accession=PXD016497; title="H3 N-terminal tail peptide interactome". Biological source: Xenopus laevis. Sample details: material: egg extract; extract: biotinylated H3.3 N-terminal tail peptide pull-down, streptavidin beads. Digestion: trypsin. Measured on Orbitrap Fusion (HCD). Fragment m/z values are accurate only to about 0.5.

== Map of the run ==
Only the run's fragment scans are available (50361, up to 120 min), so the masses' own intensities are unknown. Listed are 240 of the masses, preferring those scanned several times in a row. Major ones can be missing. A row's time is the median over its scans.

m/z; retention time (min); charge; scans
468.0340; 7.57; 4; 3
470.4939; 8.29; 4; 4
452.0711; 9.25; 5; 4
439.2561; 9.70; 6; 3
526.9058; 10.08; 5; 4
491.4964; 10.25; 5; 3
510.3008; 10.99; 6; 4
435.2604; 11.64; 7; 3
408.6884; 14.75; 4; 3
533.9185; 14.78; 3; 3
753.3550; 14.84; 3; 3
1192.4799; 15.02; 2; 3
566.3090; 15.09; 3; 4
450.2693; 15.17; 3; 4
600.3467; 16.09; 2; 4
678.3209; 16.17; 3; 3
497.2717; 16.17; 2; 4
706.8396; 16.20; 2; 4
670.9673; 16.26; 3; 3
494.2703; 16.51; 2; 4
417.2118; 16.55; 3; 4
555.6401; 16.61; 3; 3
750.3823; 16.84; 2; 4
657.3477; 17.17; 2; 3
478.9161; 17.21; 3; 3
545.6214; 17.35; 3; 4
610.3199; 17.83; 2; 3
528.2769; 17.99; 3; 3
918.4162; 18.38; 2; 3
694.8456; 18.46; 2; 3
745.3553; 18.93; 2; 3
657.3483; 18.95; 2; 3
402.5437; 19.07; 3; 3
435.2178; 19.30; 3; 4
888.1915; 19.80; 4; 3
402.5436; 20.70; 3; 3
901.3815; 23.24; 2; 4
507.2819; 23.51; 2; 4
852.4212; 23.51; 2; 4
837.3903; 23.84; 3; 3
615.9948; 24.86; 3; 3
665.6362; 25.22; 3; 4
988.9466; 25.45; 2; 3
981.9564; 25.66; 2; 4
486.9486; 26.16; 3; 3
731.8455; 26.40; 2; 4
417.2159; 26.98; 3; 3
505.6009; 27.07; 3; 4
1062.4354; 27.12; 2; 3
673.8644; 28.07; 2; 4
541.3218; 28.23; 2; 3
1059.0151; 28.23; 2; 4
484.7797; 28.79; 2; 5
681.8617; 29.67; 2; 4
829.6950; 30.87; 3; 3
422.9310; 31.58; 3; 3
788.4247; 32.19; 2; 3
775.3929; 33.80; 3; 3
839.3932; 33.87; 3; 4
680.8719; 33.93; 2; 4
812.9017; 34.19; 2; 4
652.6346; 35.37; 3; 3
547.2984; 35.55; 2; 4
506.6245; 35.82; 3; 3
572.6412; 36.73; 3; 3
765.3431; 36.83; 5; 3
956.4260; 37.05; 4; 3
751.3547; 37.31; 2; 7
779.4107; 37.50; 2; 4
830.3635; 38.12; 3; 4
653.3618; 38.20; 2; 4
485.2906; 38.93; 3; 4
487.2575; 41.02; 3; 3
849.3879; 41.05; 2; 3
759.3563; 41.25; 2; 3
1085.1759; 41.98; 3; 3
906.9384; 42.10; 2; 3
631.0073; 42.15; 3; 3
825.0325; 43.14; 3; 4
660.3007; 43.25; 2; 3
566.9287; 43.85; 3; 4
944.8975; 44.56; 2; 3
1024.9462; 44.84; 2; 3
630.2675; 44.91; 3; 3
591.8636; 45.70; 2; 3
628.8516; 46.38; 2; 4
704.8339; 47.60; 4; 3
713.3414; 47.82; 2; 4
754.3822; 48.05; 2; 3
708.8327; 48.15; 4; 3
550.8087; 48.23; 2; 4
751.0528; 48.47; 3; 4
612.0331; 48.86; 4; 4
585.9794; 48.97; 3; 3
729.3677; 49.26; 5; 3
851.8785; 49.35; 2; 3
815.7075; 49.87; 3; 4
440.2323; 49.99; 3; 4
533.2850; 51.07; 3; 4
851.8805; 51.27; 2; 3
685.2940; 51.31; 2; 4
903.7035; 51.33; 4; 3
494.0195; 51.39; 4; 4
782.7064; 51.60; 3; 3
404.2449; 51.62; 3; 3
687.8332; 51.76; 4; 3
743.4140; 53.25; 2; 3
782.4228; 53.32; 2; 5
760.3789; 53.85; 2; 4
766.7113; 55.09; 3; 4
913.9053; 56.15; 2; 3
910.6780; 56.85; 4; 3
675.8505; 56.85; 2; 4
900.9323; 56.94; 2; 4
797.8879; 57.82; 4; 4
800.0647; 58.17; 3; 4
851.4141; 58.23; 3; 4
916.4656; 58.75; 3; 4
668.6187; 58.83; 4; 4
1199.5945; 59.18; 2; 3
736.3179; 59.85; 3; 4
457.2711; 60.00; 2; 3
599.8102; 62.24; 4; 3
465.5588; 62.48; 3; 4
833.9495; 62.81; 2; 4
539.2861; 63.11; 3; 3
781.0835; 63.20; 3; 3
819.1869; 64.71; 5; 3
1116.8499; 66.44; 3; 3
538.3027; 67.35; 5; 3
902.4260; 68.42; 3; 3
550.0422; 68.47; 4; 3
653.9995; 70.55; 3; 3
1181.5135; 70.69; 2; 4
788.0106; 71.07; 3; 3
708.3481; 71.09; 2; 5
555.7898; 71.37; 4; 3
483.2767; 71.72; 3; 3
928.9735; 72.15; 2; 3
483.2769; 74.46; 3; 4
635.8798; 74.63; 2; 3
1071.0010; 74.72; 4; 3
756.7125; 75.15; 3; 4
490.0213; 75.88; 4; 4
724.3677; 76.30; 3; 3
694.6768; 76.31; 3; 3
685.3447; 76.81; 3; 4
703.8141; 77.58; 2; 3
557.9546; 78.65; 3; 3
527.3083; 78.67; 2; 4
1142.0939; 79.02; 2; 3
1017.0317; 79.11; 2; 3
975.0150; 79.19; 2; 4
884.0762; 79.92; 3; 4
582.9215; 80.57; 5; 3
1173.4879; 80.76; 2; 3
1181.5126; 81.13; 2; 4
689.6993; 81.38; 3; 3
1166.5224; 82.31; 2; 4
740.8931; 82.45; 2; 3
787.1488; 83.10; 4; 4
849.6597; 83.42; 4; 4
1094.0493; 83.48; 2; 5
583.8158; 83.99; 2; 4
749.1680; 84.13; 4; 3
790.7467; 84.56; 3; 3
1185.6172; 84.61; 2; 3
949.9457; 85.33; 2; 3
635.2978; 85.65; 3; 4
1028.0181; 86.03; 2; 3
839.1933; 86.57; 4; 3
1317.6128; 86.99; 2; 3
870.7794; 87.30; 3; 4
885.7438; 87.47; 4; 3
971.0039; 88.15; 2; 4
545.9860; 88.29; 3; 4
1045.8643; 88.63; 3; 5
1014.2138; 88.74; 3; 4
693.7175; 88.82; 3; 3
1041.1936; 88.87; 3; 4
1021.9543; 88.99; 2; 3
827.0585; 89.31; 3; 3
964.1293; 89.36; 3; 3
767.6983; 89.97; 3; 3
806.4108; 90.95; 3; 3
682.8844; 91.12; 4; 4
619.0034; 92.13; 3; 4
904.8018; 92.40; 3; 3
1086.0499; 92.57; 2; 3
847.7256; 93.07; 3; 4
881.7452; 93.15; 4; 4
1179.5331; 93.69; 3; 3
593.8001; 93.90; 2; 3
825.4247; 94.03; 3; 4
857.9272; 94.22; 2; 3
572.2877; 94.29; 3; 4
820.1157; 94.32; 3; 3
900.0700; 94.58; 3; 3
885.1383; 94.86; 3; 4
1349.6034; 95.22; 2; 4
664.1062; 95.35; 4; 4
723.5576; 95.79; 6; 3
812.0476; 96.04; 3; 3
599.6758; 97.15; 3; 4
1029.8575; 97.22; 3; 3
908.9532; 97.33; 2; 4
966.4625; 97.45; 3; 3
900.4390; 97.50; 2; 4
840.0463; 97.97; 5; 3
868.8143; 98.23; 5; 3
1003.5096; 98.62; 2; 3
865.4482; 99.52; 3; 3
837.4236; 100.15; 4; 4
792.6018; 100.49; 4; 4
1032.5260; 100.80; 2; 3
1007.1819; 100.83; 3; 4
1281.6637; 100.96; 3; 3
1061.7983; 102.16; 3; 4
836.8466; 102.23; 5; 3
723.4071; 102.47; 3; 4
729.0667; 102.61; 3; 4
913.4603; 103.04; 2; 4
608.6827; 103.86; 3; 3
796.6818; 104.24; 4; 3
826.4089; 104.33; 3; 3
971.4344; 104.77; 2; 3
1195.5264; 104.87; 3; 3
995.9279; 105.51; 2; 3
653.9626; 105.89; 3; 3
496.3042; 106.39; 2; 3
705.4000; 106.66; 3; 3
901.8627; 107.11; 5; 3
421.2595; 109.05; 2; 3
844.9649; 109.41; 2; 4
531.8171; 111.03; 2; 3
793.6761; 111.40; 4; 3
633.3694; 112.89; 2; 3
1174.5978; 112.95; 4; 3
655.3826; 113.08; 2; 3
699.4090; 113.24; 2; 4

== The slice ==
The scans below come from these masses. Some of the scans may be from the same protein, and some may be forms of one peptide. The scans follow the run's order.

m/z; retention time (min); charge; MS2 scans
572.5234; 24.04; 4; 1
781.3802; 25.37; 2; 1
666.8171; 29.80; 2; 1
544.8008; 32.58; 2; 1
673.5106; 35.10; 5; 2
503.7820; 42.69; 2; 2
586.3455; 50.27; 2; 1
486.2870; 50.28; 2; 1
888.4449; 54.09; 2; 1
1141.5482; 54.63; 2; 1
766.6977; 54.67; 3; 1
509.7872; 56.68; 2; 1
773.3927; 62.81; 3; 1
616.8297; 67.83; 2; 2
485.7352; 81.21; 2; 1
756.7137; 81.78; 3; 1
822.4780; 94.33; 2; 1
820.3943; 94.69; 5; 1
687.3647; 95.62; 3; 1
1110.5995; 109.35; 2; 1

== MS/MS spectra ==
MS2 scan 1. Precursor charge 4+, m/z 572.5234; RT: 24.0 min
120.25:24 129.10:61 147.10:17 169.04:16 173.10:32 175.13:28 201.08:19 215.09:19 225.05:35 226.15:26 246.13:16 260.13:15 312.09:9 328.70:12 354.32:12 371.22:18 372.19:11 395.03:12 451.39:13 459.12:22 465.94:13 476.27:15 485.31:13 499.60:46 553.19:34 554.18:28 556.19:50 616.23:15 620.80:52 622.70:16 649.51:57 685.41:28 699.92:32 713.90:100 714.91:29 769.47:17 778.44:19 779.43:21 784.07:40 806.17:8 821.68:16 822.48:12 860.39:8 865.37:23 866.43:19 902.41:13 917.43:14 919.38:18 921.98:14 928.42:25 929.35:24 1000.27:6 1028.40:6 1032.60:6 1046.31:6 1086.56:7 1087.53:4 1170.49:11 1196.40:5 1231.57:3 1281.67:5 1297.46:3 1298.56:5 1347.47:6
Peptide candidates:
* KWELSSEGEEIGREGSHEAR at M+1, probability 0.99
Protein: Phenylalanine--tRNA ligase alpha subunit A (farsa-a, Q6AZG6)
Annotated peaks: 175.13 [y1], 246.13 [y2], 328.70 [y6++], 371.22 [y10+++], 459.12 [b8++], 476.27 [y13+++], 499.60 [y9++], 556.19 [y10++], 620.80 [y11++], 685.41 [y12++], 713.90 [y13++], 769.47 [y14-H2O++], 778.44 [y14++], 821.68 [y15++], 860.39 [b7], 865.37 [y16++], 917.43 [b8], 921.98 [y17++], 1028.40 [b9-H2O], 1046.31 [b9]

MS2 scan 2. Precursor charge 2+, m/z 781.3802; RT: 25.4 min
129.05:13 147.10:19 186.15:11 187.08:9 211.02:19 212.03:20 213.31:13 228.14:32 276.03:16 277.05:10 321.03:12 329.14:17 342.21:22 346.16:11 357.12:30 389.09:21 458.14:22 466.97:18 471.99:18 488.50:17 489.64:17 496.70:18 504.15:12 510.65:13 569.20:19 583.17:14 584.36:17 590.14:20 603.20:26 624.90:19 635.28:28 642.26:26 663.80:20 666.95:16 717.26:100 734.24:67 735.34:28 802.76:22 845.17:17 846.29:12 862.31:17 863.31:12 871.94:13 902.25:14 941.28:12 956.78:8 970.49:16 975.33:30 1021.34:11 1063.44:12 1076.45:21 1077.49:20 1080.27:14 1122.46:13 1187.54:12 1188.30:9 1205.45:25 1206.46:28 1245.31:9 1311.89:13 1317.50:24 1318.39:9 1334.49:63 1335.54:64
Peptide candidates:
* VQEETLQMEQQAK, probability 0.99
Protein: ATPase family AAA domain-containing protein 3-A (atad3-a, Q58E76) (or a close relative)
Annotated peaks: 129.05 [y1-H2O], 147.10 [y1], 211.02 [b2-NH3], 228.14 [b2], 329.14 [a3 or y3-NH3], 346.16 [y3], 357.12 [b3], 458.14 [a4], 569.20 [b5-H2O], 603.20 [y5], 717.26 [y6-NH3], 734.24 [y6], 735.34 [y6 isotope], 862.31 [y7], 863.31 [y7 isotope], 941.28 [b8-H2O], 975.33 [y8], 1076.45 [y9], 1205.45 [y10], 1317.50 [y11-NH3], 1318.39 [y11-NH3 isotope], 1334.49 [y11], 1335.54 [y11 isotope]

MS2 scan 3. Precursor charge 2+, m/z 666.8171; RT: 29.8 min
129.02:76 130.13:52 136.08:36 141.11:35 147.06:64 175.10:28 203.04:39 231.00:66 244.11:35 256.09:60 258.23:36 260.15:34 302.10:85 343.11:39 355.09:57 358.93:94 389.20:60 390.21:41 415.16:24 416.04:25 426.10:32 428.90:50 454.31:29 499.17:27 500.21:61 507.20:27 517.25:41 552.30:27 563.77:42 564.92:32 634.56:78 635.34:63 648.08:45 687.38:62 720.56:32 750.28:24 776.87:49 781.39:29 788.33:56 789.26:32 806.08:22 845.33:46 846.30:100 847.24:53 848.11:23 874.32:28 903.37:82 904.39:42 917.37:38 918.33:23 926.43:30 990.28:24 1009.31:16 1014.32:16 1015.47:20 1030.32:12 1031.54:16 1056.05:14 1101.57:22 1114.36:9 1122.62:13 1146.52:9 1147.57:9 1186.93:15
Peptide candidates: unknown

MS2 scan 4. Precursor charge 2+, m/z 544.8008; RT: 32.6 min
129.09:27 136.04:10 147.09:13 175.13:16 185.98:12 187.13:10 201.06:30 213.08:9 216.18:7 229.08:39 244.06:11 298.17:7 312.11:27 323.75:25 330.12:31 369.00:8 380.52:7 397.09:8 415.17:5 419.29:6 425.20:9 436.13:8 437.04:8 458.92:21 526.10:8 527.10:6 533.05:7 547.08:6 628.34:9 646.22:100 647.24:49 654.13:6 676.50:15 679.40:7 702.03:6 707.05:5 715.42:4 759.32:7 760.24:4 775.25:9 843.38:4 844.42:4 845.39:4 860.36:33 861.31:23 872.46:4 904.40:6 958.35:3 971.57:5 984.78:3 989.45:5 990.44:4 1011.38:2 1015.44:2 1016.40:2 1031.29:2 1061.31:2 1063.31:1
Peptide candidates:
* VETLPISSSR, probability 0.99
Protein: Elongator complex protein 4 (elp4, Q5XG58)
Annotated peaks: 175.13 [y1], 201.06 [a2], 229.08 [b2], 244.06 [y2-H2O], 312.11 [b3-H2O], 323.75 [y6++], 330.12 [b3], 415.17 [a4], 425.20 [b4-H2O], 436.13 [y4], 628.34 [y6-H2O], 646.22 [y6], 647.24 [y6 isotope], 759.32 [y7], 760.24 [y7 isotope], 843.38 [y8-NH3], 860.36 [y8], 971.57 [y9-H2O], 989.45 [y9], 990.44 [y9 isotope]

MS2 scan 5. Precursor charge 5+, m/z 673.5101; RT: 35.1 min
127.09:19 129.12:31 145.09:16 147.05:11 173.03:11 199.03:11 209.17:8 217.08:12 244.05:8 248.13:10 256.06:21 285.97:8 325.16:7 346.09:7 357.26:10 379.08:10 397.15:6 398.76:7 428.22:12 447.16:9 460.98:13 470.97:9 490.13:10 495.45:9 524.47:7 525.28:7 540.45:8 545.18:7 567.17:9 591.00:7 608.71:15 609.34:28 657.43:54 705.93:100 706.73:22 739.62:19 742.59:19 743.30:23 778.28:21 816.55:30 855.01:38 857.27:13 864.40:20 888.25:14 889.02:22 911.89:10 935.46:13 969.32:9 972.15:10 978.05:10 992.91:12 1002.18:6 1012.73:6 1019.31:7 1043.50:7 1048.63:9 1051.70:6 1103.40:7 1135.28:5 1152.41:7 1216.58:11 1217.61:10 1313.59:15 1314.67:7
Peptide candidates:
* GSEPSTAATDDDDFDDDKAPPPAIAPRPEHTK, probability 0.99
Protein: a variant or close relative of non-specific serine/threonine protein kinase (pak2.L, A0A1L8GBH3)
Annotated peaks: 127.09 [b2-H2O], 129.12 [y1-H2O], 145.09 [b2], 147.05 [y1], 248.13 [y2], 256.06 [b3-H2O], 657.43 [y12++], 705.93 [y13++], 778.28 [y21+++], 816.55 [y22+++], 855.01 [y23+++], 864.40 [y7], 935.46 [y8], 978.05 [y18++], 1048.63 [y9], 1051.70 [y19++], 1216.58 [y11], 1217.61 [y11 isotope], 1313.59 [y12], 1314.67 [y12 isotope]

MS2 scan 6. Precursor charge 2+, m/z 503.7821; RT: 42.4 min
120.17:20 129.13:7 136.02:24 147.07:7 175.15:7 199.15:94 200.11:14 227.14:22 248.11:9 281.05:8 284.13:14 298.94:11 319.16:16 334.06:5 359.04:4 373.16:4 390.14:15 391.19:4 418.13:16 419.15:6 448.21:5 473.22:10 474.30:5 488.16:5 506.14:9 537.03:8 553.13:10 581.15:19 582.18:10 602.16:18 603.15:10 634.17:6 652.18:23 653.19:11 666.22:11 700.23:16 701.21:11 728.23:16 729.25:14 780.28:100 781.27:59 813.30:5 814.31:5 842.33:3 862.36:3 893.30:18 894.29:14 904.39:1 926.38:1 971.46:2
Peptide candidates:
* LLGAFGEATK, probability 0.99
Protein: MGC82602 protein (MGC82602, Q6GPU5)
Annotated peaks: 129.13 [y1-H2O], 147.07 [y1], 199.15 [a2], 227.14 [b2], 248.11 [y2], 284.13 [b3], 319.16 [y3], 448.21 [y4], 488.16 [y5-NH3], 634.17 [y6-H2O], 652.18 [y6], 653.19 [y6 isotope], 780.28 [y8], 781.27 [y8 isotope], 842.33 [b9-H2O], 893.30 [y9]

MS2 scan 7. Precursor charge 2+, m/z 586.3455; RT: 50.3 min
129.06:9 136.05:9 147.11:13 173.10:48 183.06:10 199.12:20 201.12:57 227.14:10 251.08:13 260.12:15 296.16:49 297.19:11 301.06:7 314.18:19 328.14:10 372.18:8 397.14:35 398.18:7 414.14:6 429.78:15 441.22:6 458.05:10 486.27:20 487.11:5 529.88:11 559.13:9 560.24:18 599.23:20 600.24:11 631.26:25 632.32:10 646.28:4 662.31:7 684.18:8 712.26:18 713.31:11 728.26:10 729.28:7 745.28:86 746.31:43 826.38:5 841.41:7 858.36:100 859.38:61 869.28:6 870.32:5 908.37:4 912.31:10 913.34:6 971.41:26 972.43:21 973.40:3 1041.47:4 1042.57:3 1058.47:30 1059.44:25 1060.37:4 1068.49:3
Peptide candidates:
* LSILNAYHLK, probability 0.99
Protein: MGC82602 protein (MGC82602, Q6GPU5)
Annotated peaks: 129.06 [y1-H2O], 136.05 [imm(Y)], 147.11 [y1], 173.10 [a2], 183.06 [b2-H2O], 201.12 [b2], 260.12 [y2], 296.16 [b3-H2O], 314.18 [b3], 397.14 [y3], 398.18 [y3 isotope], 429.78 [y7++], 486.27 [y8++], 529.88 [y9++], 560.24 [y4], 631.26 [y5], 632.32 [y5 isotope], 728.26 [y6-NH3], 745.28 [y6], 746.31 [y6 isotope], 841.41 [y7-NH3], 858.36 [y7], 859.38 [y7 isotope], 912.31 [b8], 913.34 [b8 isotope], 971.41 [y8], 1041.47 [y9-NH3], 1042.57 [y9-NH3 isotope], 1058.47 [y9], 1059.44 [y9 isotope]

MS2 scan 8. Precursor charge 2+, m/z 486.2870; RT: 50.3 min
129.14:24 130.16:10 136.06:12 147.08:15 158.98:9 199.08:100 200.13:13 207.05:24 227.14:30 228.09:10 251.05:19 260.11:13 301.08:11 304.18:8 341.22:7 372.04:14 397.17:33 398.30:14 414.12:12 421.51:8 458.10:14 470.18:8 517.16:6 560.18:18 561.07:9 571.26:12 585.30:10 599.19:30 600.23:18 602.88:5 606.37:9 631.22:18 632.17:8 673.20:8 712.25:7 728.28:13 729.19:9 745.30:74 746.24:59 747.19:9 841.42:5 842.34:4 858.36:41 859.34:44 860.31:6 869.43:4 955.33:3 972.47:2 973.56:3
Relative to scan 7, the neutral mass is about 200.12 Da lighter. Shared peaks include scan 7's y1, y2, y3, y4, y5, y6 and y7. Moved by the same mass: that scan's b8 to 712.25 (b6 here).
Peptide candidates:
* ILNAYHLK, probability 0.99
Protein: MGC82602 protein (MGC82602, Q6GPU5)
Annotated peaks: 136.06 [imm(Y)], 147.08 [y1], 199.08 [a2], 227.14 [b2], 260.11 [y2], 341.22 [b3], 397.17 [y3], 560.18 [y4], 631.22 [y5], 632.17 [y5 isotope], 712.25 [b6], 728.28 [y6-NH3], 745.30 [y6], 841.42 [y7-NH3], 858.36 [y7]

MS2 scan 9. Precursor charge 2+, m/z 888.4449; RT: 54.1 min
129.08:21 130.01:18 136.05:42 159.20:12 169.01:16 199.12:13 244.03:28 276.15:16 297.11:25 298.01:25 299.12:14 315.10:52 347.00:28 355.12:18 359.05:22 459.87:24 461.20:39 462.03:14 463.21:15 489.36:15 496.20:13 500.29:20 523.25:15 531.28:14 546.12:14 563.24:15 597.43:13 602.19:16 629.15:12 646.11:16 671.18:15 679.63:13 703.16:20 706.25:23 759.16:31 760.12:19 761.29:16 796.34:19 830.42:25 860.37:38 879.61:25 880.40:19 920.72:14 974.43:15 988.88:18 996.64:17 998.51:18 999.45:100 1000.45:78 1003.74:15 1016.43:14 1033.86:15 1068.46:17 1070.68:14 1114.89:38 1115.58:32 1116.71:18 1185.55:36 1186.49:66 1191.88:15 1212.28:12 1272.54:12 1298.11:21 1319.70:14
Peptide candidates:
* QGEYIADPAQTAAIAEK, probability 0.99
Protein: NudC domain-containing protein 1 (nudcd1, Q7T0S2)
Annotated peaks: 129.08 [y1-H2O], 136.05 [imm(Y)], 169.01 [b2-NH3], 276.15 [y2], 297.11 [b3-H2O], 298.01 [b3-NH3], 315.10 [b3], 347.00 [y3], 461.20 [b4-NH3], 462.03 [b4-NH3 isotope], 500.29 [y10++], 531.28 [y5], 563.24 [a5], 602.19 [y6], 703.16 [y7], 759.16 [b7-H2O], 879.61 [p-H2O++], 999.45 [y10], 1000.45 [y10 isotope], 1185.55 [y12]

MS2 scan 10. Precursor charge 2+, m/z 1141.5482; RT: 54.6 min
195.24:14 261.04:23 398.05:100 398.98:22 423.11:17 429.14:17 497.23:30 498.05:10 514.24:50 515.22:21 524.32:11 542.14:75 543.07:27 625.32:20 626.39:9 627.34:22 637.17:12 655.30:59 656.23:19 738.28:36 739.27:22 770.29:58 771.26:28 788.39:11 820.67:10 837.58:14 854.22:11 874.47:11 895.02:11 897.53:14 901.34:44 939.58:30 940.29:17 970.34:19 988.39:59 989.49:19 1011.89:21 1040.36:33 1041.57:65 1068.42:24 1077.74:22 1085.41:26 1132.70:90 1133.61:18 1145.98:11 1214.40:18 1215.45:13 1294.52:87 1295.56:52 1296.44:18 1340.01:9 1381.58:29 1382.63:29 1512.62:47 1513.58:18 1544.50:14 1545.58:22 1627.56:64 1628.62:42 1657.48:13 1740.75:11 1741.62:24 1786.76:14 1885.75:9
Peptide candidates:
* ISFGHIDMSPESQDLQVHGGK, probability 0.99
Protein: MGC82602 protein (MGC82602, Q6GPU5)
Annotated peaks: 261.04 [y3], 398.05 [y4], 398.98 [y4 isotope], 497.23 [y5], 498.05 [y5 isotope], 514.24 [a5], 524.32 [b5-H2O], 542.14 [b5], 543.07 [b5 isotope], 625.32 [y6], 626.39 [y6 isotope], 627.34 [a6], 637.17 [b6-H2O], 655.30 [b6], 656.23 [b6 isotope], 738.28 [y7], 739.27 [y7 isotope], 770.29 [b7], 771.26 [b7 isotope], 901.34 [b8], 939.58 [y17++], 970.34 [b9-H2O], 988.39 [b9], 989.49 [b9 isotope], 1040.36 [b19++], 1041.57 [y19++], 1068.42 [y10], 1085.41 [b10], 1132.70 [p-H2O++], 1214.40 [b11], 1215.45 [b11 isotope], 1294.52 [y12], 1295.56 [y12 isotope], 1381.58 [y13], 1382.63 [y13 isotope], 1512.62 [y14], 1513.58 [y14 isotope], 1544.50 [b14], 1627.56 [y15], 1628.62 [y15 isotope], 1740.75 [y16]

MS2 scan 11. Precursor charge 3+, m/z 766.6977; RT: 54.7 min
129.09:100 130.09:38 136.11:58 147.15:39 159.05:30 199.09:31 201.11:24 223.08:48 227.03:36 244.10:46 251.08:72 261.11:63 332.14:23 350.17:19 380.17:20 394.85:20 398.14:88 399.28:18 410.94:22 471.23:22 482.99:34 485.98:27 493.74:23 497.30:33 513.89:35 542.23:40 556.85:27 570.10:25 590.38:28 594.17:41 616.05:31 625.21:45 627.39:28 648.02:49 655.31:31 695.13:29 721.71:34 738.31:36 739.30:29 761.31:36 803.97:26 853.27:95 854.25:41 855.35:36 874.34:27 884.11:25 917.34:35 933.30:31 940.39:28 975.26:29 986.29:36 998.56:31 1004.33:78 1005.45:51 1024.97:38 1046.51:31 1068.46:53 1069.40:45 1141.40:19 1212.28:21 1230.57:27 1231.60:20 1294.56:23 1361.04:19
Compared with scan 10, the neutral mass is about 15.99 Da heavier. Shared peaks include scan 10's b6, y3, y4, y5, y6, y7, y10 and y12. Shifted by that mass: scan 10's b8 to 917.34, b9 to 1004.33, b11 to 1230.57.
Peptide candidates:
* ISFGHIDM(ox)SPESQDLQVHGGK, probability 0.99
Protein: MGC82602 protein (MGC82602, Q6GPU5)
Annotated peaks: 129.09 [y1-H2O], 147.15 [y1], 201.11 [b2], 261.11 [y3], 380.17 [y4-H2O], 398.14 [y4], 399.28 [y4 isotope], 497.30 [y5], 542.23 [b5], 590.38 [y11-H2O++], 616.05 [b11++], 625.21 [y6], 648.02 [y12++], 655.31 [b6], 738.31 [y7], 853.27 [y8], 854.25 [y8 isotope], 917.34 [b8], 1004.33 [b9], 1005.45 [b9 isotope], 1068.46 [y10], 1069.40 [y10 isotope], 1230.57 [b11], 1231.60 [b11 isotope], 1294.56 [y12]

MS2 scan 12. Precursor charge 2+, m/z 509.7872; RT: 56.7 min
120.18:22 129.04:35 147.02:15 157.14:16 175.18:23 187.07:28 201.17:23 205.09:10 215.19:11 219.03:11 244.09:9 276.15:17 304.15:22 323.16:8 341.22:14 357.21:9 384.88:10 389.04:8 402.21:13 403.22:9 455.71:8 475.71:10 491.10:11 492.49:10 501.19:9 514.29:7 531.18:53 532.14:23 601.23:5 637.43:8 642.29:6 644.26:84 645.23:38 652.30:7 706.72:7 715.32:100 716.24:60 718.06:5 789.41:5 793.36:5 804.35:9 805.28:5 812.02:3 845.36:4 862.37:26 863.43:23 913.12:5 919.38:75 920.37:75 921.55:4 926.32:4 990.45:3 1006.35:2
Peptide candidates:
* VGFALENIR, probability 0.99
Protein: MGC81512 protein (wbp11.S, Q6NTV3)
Annotated peaks: 129.04 [a2], 157.14 [b2], 175.18 [y1], 276.15 [a3], 304.15 [b3], 357.21 [b4-H2O], 402.21 [y3], 514.29 [y4-NH3], 531.18 [y4], 532.14 [y4 isotope], 644.26 [y5], 645.23 [y5 isotope], 715.32 [y6], 716.24 [y6 isotope], 845.36 [y7-NH3], 862.37 [y7], 919.38 [y8]

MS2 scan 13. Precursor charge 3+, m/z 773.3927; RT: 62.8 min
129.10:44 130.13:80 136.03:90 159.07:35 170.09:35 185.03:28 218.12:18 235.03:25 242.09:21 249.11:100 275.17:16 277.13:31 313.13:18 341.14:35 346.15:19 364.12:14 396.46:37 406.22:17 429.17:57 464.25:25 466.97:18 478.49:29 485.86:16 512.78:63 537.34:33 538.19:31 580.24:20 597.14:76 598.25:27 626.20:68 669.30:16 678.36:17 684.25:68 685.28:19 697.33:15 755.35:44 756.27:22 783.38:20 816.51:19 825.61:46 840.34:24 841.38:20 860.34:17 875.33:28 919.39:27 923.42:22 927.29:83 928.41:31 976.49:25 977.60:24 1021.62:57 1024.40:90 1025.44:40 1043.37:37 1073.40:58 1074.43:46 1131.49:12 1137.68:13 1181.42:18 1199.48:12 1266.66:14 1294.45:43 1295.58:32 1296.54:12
Peptide candidates:
* YLSFSAPDKDGLPSGVSPAPNAK, probability 0.99
Protein: non-specific serine/threonine protein kinase (pak2.L, A0A1L8GBH3)
Annotated peaks: 136.03 [imm(Y)], 218.12 [y2], 249.11 [a2], 277.13 [b2], 346.15 [b3-H2O], 364.12 [b3], 429.17 [y4], 464.25 [y10++], 512.78 [y11++], 580.24 [y6-NH3 or b5-H2O], 597.14 [y6], 669.30 [b6], 684.25 [y7], 685.28 [y7 isotope], 783.38 [y8], 816.51 [y17-H2O++], 825.61 [y17++], 840.34 [y9], 927.29 [y10], 928.41 [y10 isotope], 1021.62 [y21++], 1024.40 [y11], 1025.44 [y11 isotope], 1137.68 [y12], 1181.42 [b11], 1294.45 [b12], 1295.58 [b12 isotope]

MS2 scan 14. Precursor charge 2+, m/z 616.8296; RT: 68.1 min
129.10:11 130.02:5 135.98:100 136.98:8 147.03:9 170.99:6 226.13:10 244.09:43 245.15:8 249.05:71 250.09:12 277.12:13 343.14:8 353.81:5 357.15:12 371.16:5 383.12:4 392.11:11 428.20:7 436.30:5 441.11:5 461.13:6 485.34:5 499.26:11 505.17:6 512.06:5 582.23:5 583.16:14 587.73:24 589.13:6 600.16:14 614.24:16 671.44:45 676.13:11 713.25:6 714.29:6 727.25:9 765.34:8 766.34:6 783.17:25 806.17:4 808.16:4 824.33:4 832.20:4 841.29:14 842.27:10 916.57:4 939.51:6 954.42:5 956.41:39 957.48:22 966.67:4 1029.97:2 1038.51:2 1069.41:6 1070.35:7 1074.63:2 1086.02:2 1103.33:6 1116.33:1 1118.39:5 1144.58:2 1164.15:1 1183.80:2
Peptide candidates:
* YLDNLDAALPK, probability 0.99
Protein: MGC82602 protein (MGC82602, Q6GPU5)
Annotated peaks: 129.10 [y1-H2O], 147.03 [y1], 226.13 [y2-H2O], 244.09 [y2], 249.05 [a2], 277.12 [b2], 357.15 [y3], 392.11 [b3], 428.20 [y4], 499.26 [y5], 614.24 [y6], 727.25 [y7], 824.33 [y8-NH3], 841.29 [y8], 842.27 [y8 isotope], 956.41 [y9], 957.48 [y9 isotope], 1069.41 [b10-NH3]

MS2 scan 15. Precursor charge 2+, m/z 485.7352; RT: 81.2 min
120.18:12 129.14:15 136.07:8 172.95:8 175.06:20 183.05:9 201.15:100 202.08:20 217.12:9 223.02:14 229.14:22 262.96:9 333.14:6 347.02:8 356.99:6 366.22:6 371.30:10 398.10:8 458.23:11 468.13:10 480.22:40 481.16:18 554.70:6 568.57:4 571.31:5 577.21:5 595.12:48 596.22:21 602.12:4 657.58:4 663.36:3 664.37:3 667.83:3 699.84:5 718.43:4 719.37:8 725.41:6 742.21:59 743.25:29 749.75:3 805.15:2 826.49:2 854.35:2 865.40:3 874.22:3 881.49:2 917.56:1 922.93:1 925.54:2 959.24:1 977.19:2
Peptide candidates:
* DLFDFSAR, probability 0.99
Protein: WD repeat-containing protein 18 (wdr18, A0A1L8HX76)
Annotated peaks: 120.18 [imm(F)], 175.06 [y1], 201.15 [a2], 229.14 [b2], 333.14 [y3], 480.22 [y4], 577.21 [y5-H2O], 595.12 [y5], 596.22 [y5 isotope], 742.21 [y6], 743.25 [y6 isotope]

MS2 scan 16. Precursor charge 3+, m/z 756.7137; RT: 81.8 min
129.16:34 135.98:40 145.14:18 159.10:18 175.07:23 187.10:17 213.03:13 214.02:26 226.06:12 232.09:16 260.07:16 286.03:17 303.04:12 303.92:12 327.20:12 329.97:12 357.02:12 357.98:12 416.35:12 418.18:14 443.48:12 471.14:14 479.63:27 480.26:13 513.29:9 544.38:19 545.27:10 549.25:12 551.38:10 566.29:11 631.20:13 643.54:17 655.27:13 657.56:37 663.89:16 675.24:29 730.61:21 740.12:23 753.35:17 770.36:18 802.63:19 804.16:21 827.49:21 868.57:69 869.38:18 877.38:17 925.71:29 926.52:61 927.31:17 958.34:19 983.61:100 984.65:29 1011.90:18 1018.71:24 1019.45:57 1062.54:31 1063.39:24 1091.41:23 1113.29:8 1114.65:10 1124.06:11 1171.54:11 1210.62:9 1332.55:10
Peptide candidates:
* SGSADDEQIREFYLLQLQR, probability 0.99
Protein: Immunoglobulin-binding protein 1 (XELAEV_18038637mg, A0A974C653)
Annotated peaks: 135.98 [imm(Y)], 145.14 [b2], 175.07 [y1], 232.09 [b3], 303.04 [b4 or y2], 416.35 [y3], 418.18 [b5], 544.38 [y4], 657.56 [y5], 740.12 [y11++], 770.36 [y6], 804.16 [y12++], 868.57 [y13++], 983.61 [y15++ or b17++], 1019.45 [y16++], 1062.54 [y17++], 1091.41 [y18++]

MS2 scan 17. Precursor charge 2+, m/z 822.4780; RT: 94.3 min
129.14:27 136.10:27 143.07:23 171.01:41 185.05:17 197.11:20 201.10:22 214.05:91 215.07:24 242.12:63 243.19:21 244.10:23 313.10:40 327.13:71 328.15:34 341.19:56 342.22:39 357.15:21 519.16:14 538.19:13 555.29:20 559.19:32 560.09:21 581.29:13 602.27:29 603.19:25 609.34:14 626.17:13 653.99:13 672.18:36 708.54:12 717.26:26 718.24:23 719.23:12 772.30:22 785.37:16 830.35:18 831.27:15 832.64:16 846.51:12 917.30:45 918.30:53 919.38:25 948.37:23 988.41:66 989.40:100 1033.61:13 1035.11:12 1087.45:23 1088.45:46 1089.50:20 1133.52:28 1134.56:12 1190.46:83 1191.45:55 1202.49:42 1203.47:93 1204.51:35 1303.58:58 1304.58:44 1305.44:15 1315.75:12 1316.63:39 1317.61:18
Peptide candidates:
* GLAVLGGQYLLGGQLGK, probability 0.99
Protein: WD repeat-containing protein 18 (wdr18, A0A1L8HX76)
Annotated peaks: 129.14 [y1-H2O], 136.10 [imm(Y)], 143.07 [a2], 171.01 [b2], 214.05 [a3], 242.12 [b3], 313.10 [a4], 341.19 [b4], 559.19 [y6], 672.18 [y7], 785.37 [y8], 948.37 [y9], 1133.52 [y11], 1134.56 [y11 isotope], 1190.46 [y12], 1191.45 [y12 isotope], 1303.58 [y13], 1304.58 [y13 isotope]

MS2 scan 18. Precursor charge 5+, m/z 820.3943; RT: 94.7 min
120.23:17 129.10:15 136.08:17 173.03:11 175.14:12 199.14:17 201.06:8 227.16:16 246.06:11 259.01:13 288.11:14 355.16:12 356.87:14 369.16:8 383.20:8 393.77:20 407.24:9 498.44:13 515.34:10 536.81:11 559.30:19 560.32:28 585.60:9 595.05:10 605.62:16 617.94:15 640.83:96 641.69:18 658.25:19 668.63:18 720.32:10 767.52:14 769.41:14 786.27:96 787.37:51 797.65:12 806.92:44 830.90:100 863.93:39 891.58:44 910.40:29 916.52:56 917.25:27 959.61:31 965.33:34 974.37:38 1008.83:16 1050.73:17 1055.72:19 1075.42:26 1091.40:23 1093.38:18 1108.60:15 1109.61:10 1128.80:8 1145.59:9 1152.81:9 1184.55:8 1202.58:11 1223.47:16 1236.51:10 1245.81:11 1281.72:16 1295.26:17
Peptide candidates:
* KERPEISPPSDFEHTIHVGFDAVTGEFTGMPEQWAR, probability 0.90
Protein: a variant or close relative of non-specific serine/threonine protein kinase (pak2.L, A0A1L8GBH3)
Annotated peaks: 120.23 [imm(F)], 175.14 [y1], 246.06 [y2], 393.77 [y6++], 560.32 [y4], 786.27 [y6], 787.37 [y6 isotope], 830.90 [b22+++], 863.93 [b23+++], 916.52 [b25+++], 917.25 [y7], 959.61 [b26+++], 974.37 [y8], 1050.73 [b18++], 1075.42 [y9], 1152.81 [b20++], 1236.51 [b11], 1245.81 [b22++], 1295.26 [b23++]

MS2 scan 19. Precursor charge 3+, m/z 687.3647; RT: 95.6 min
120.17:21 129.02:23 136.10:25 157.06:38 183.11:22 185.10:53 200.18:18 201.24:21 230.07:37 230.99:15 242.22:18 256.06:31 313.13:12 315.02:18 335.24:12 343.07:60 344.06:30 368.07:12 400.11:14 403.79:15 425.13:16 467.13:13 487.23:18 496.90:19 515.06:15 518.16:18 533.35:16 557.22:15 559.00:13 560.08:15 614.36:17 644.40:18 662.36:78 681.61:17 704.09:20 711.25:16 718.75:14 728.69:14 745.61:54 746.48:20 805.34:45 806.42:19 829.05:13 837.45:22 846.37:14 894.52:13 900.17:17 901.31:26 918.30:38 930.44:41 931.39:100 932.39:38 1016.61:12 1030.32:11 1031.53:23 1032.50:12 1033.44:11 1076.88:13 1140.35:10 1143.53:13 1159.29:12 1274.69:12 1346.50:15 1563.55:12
Peptide candidates:
* IAALQAFADQLITADHYAK, probability 0.99
Protein: Spectrin alpha chain, non-erythrocytic 1 isoform X5 (sptan1.L, A0A8J1LHS5)
Annotated peaks: 120.17 [imm(F)], 129.02 [y1-H2O], 136.10 [imm(Y)], 157.06 [a2], 185.10 [b2], 256.06 [b3], 515.06 [b10++], 518.16 [y4], 681.61 [p-H2O+++], 704.09 [y6], 805.34 [y7], 806.42 [y7 isotope], 837.45 [y15-H2O++], 846.37 [y15++], 901.31 [b9], 918.30 [y8], 1031.53 [y9], 1032.50 [y9 isotope], 1274.69 [y11], 1563.55 [y14]

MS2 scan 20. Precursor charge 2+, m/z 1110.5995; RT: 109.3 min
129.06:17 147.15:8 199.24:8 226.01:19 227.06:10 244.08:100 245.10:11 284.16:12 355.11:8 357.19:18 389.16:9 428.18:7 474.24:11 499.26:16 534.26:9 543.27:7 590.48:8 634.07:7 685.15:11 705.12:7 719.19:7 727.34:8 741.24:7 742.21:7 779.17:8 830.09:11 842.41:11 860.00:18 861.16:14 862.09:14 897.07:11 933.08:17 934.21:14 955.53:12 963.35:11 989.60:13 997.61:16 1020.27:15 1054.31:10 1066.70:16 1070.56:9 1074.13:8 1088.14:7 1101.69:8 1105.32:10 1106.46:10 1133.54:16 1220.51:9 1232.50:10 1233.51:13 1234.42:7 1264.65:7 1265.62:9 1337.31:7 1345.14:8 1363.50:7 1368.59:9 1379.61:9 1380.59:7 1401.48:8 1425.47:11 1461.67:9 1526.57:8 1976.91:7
Compared with scan 14, this peptide measures about 987.54 Da heavier. Shared peaks include that scan's y1, y2, y3, y4, y5 and y7. Moved by the same mass: scan 14's b2 to 1264.65 (b12 here), b3 to 1379.61 (b13 here).
Peptide candidates:
* LLGAFGEATKYLDNLDAALPK, probability 0.99
Protein: MGC82602 protein (MGC82602, Q6GPU5)
Annotated peaks: 129.06 [y1-H2O], 147.15 [y1], 199.24 [a2], 226.01 [y2-H2O], 244.08 [y2], 284.16 [b3], 355.11 [b4], 357.19 [y3], 428.18 [y4], 474.24 [a5], 499.26 [y5], 727.34 [y7], 741.24 [b8-H2O], 842.41 [b9-H2O], 860.00 [y16++], 897.07 [b17++], 997.61 [y19++], 1054.31 [y20++], 1101.69 [p-H2O++], 1133.54 [b11-H2O], 1232.50 [y11], 1264.65 [b12], 1379.61 [b13], 1380.59 [b13 isotope], 1461.67 [y13]

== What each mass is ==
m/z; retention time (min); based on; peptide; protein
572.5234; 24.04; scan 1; KWELSSEGEEIGREGSHEAR at M+1; farsa-a
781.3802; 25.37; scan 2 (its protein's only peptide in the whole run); VQEETLQMEQQAK; atad3-a (or a close relative) (rests on one peptide)
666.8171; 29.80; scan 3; unknown; -
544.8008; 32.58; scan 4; VETLPISSSR; elp4
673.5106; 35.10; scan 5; GSEPSTAATDDDDFDDDKAPPPAIAPRPEHTK; a variant or close relative of pak2.L
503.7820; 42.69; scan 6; LLGAFGEATK; MGC82602 protein (Q6GPU5)
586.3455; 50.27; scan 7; LSILNAYHLK; MGC82602 protein (Q6GPU5)
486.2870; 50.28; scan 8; ILNAYHLK; MGC82602 protein (Q6GPU5)
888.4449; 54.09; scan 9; QGEYIADPAQTAAIAEK; nudcd1
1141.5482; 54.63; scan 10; ISFGHIDMSPESQDLQVHGGK; MGC82602 protein (Q6GPU5)
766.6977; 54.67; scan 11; ISFGHIDM(ox)SPESQDLQVHGGK; MGC82602 protein (Q6GPU5)
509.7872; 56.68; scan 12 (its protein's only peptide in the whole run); VGFALENIR; wbp11.S (rests on one peptide)
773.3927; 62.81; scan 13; YLSFSAPDKDGLPSGVSPAPNAK; pak2.L
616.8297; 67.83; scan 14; YLDNLDAALPK; MGC82602 protein (Q6GPU5)
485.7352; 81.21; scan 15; DLFDFSAR; wdr18
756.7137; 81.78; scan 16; SGSADDEQIREFYLLQLQR; Immunoglobulin-binding protein 1 (A0A974C653)
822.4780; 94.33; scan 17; GLAVLGGQYLLGGQLGK; wdr18
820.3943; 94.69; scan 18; KERPEISPPSDFEHTIHVGFDAVTGEFTGMPEQWAR; a variant or close relative of pak2.L
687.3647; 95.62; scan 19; IAALQAFADQLITADHYAK; sptan1.L
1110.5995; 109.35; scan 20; LLGAFGEATKYLDNLDAALPK; MGC82602 protein (Q6GPU5)

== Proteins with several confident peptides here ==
- Scans 5, 13 and 18: 3 peptides of non-specific serine/threonine protein kinase (pak2.L, A0A1L8GBH3) or of its close relatives.
- Scans 6, 7, 8, 10, 11, 14 and 20: 6 peptides of MGC82602 protein (MGC82602, Q6GPU5). These scans cover residues 42-93 of its 142 residues.
- Scans 15 and 17: 2 peptides of WD repeat-containing protein 18 (wdr18, A0A1L8HX76). These scans cover residues 43-59 and 416-423 of its 428 residues.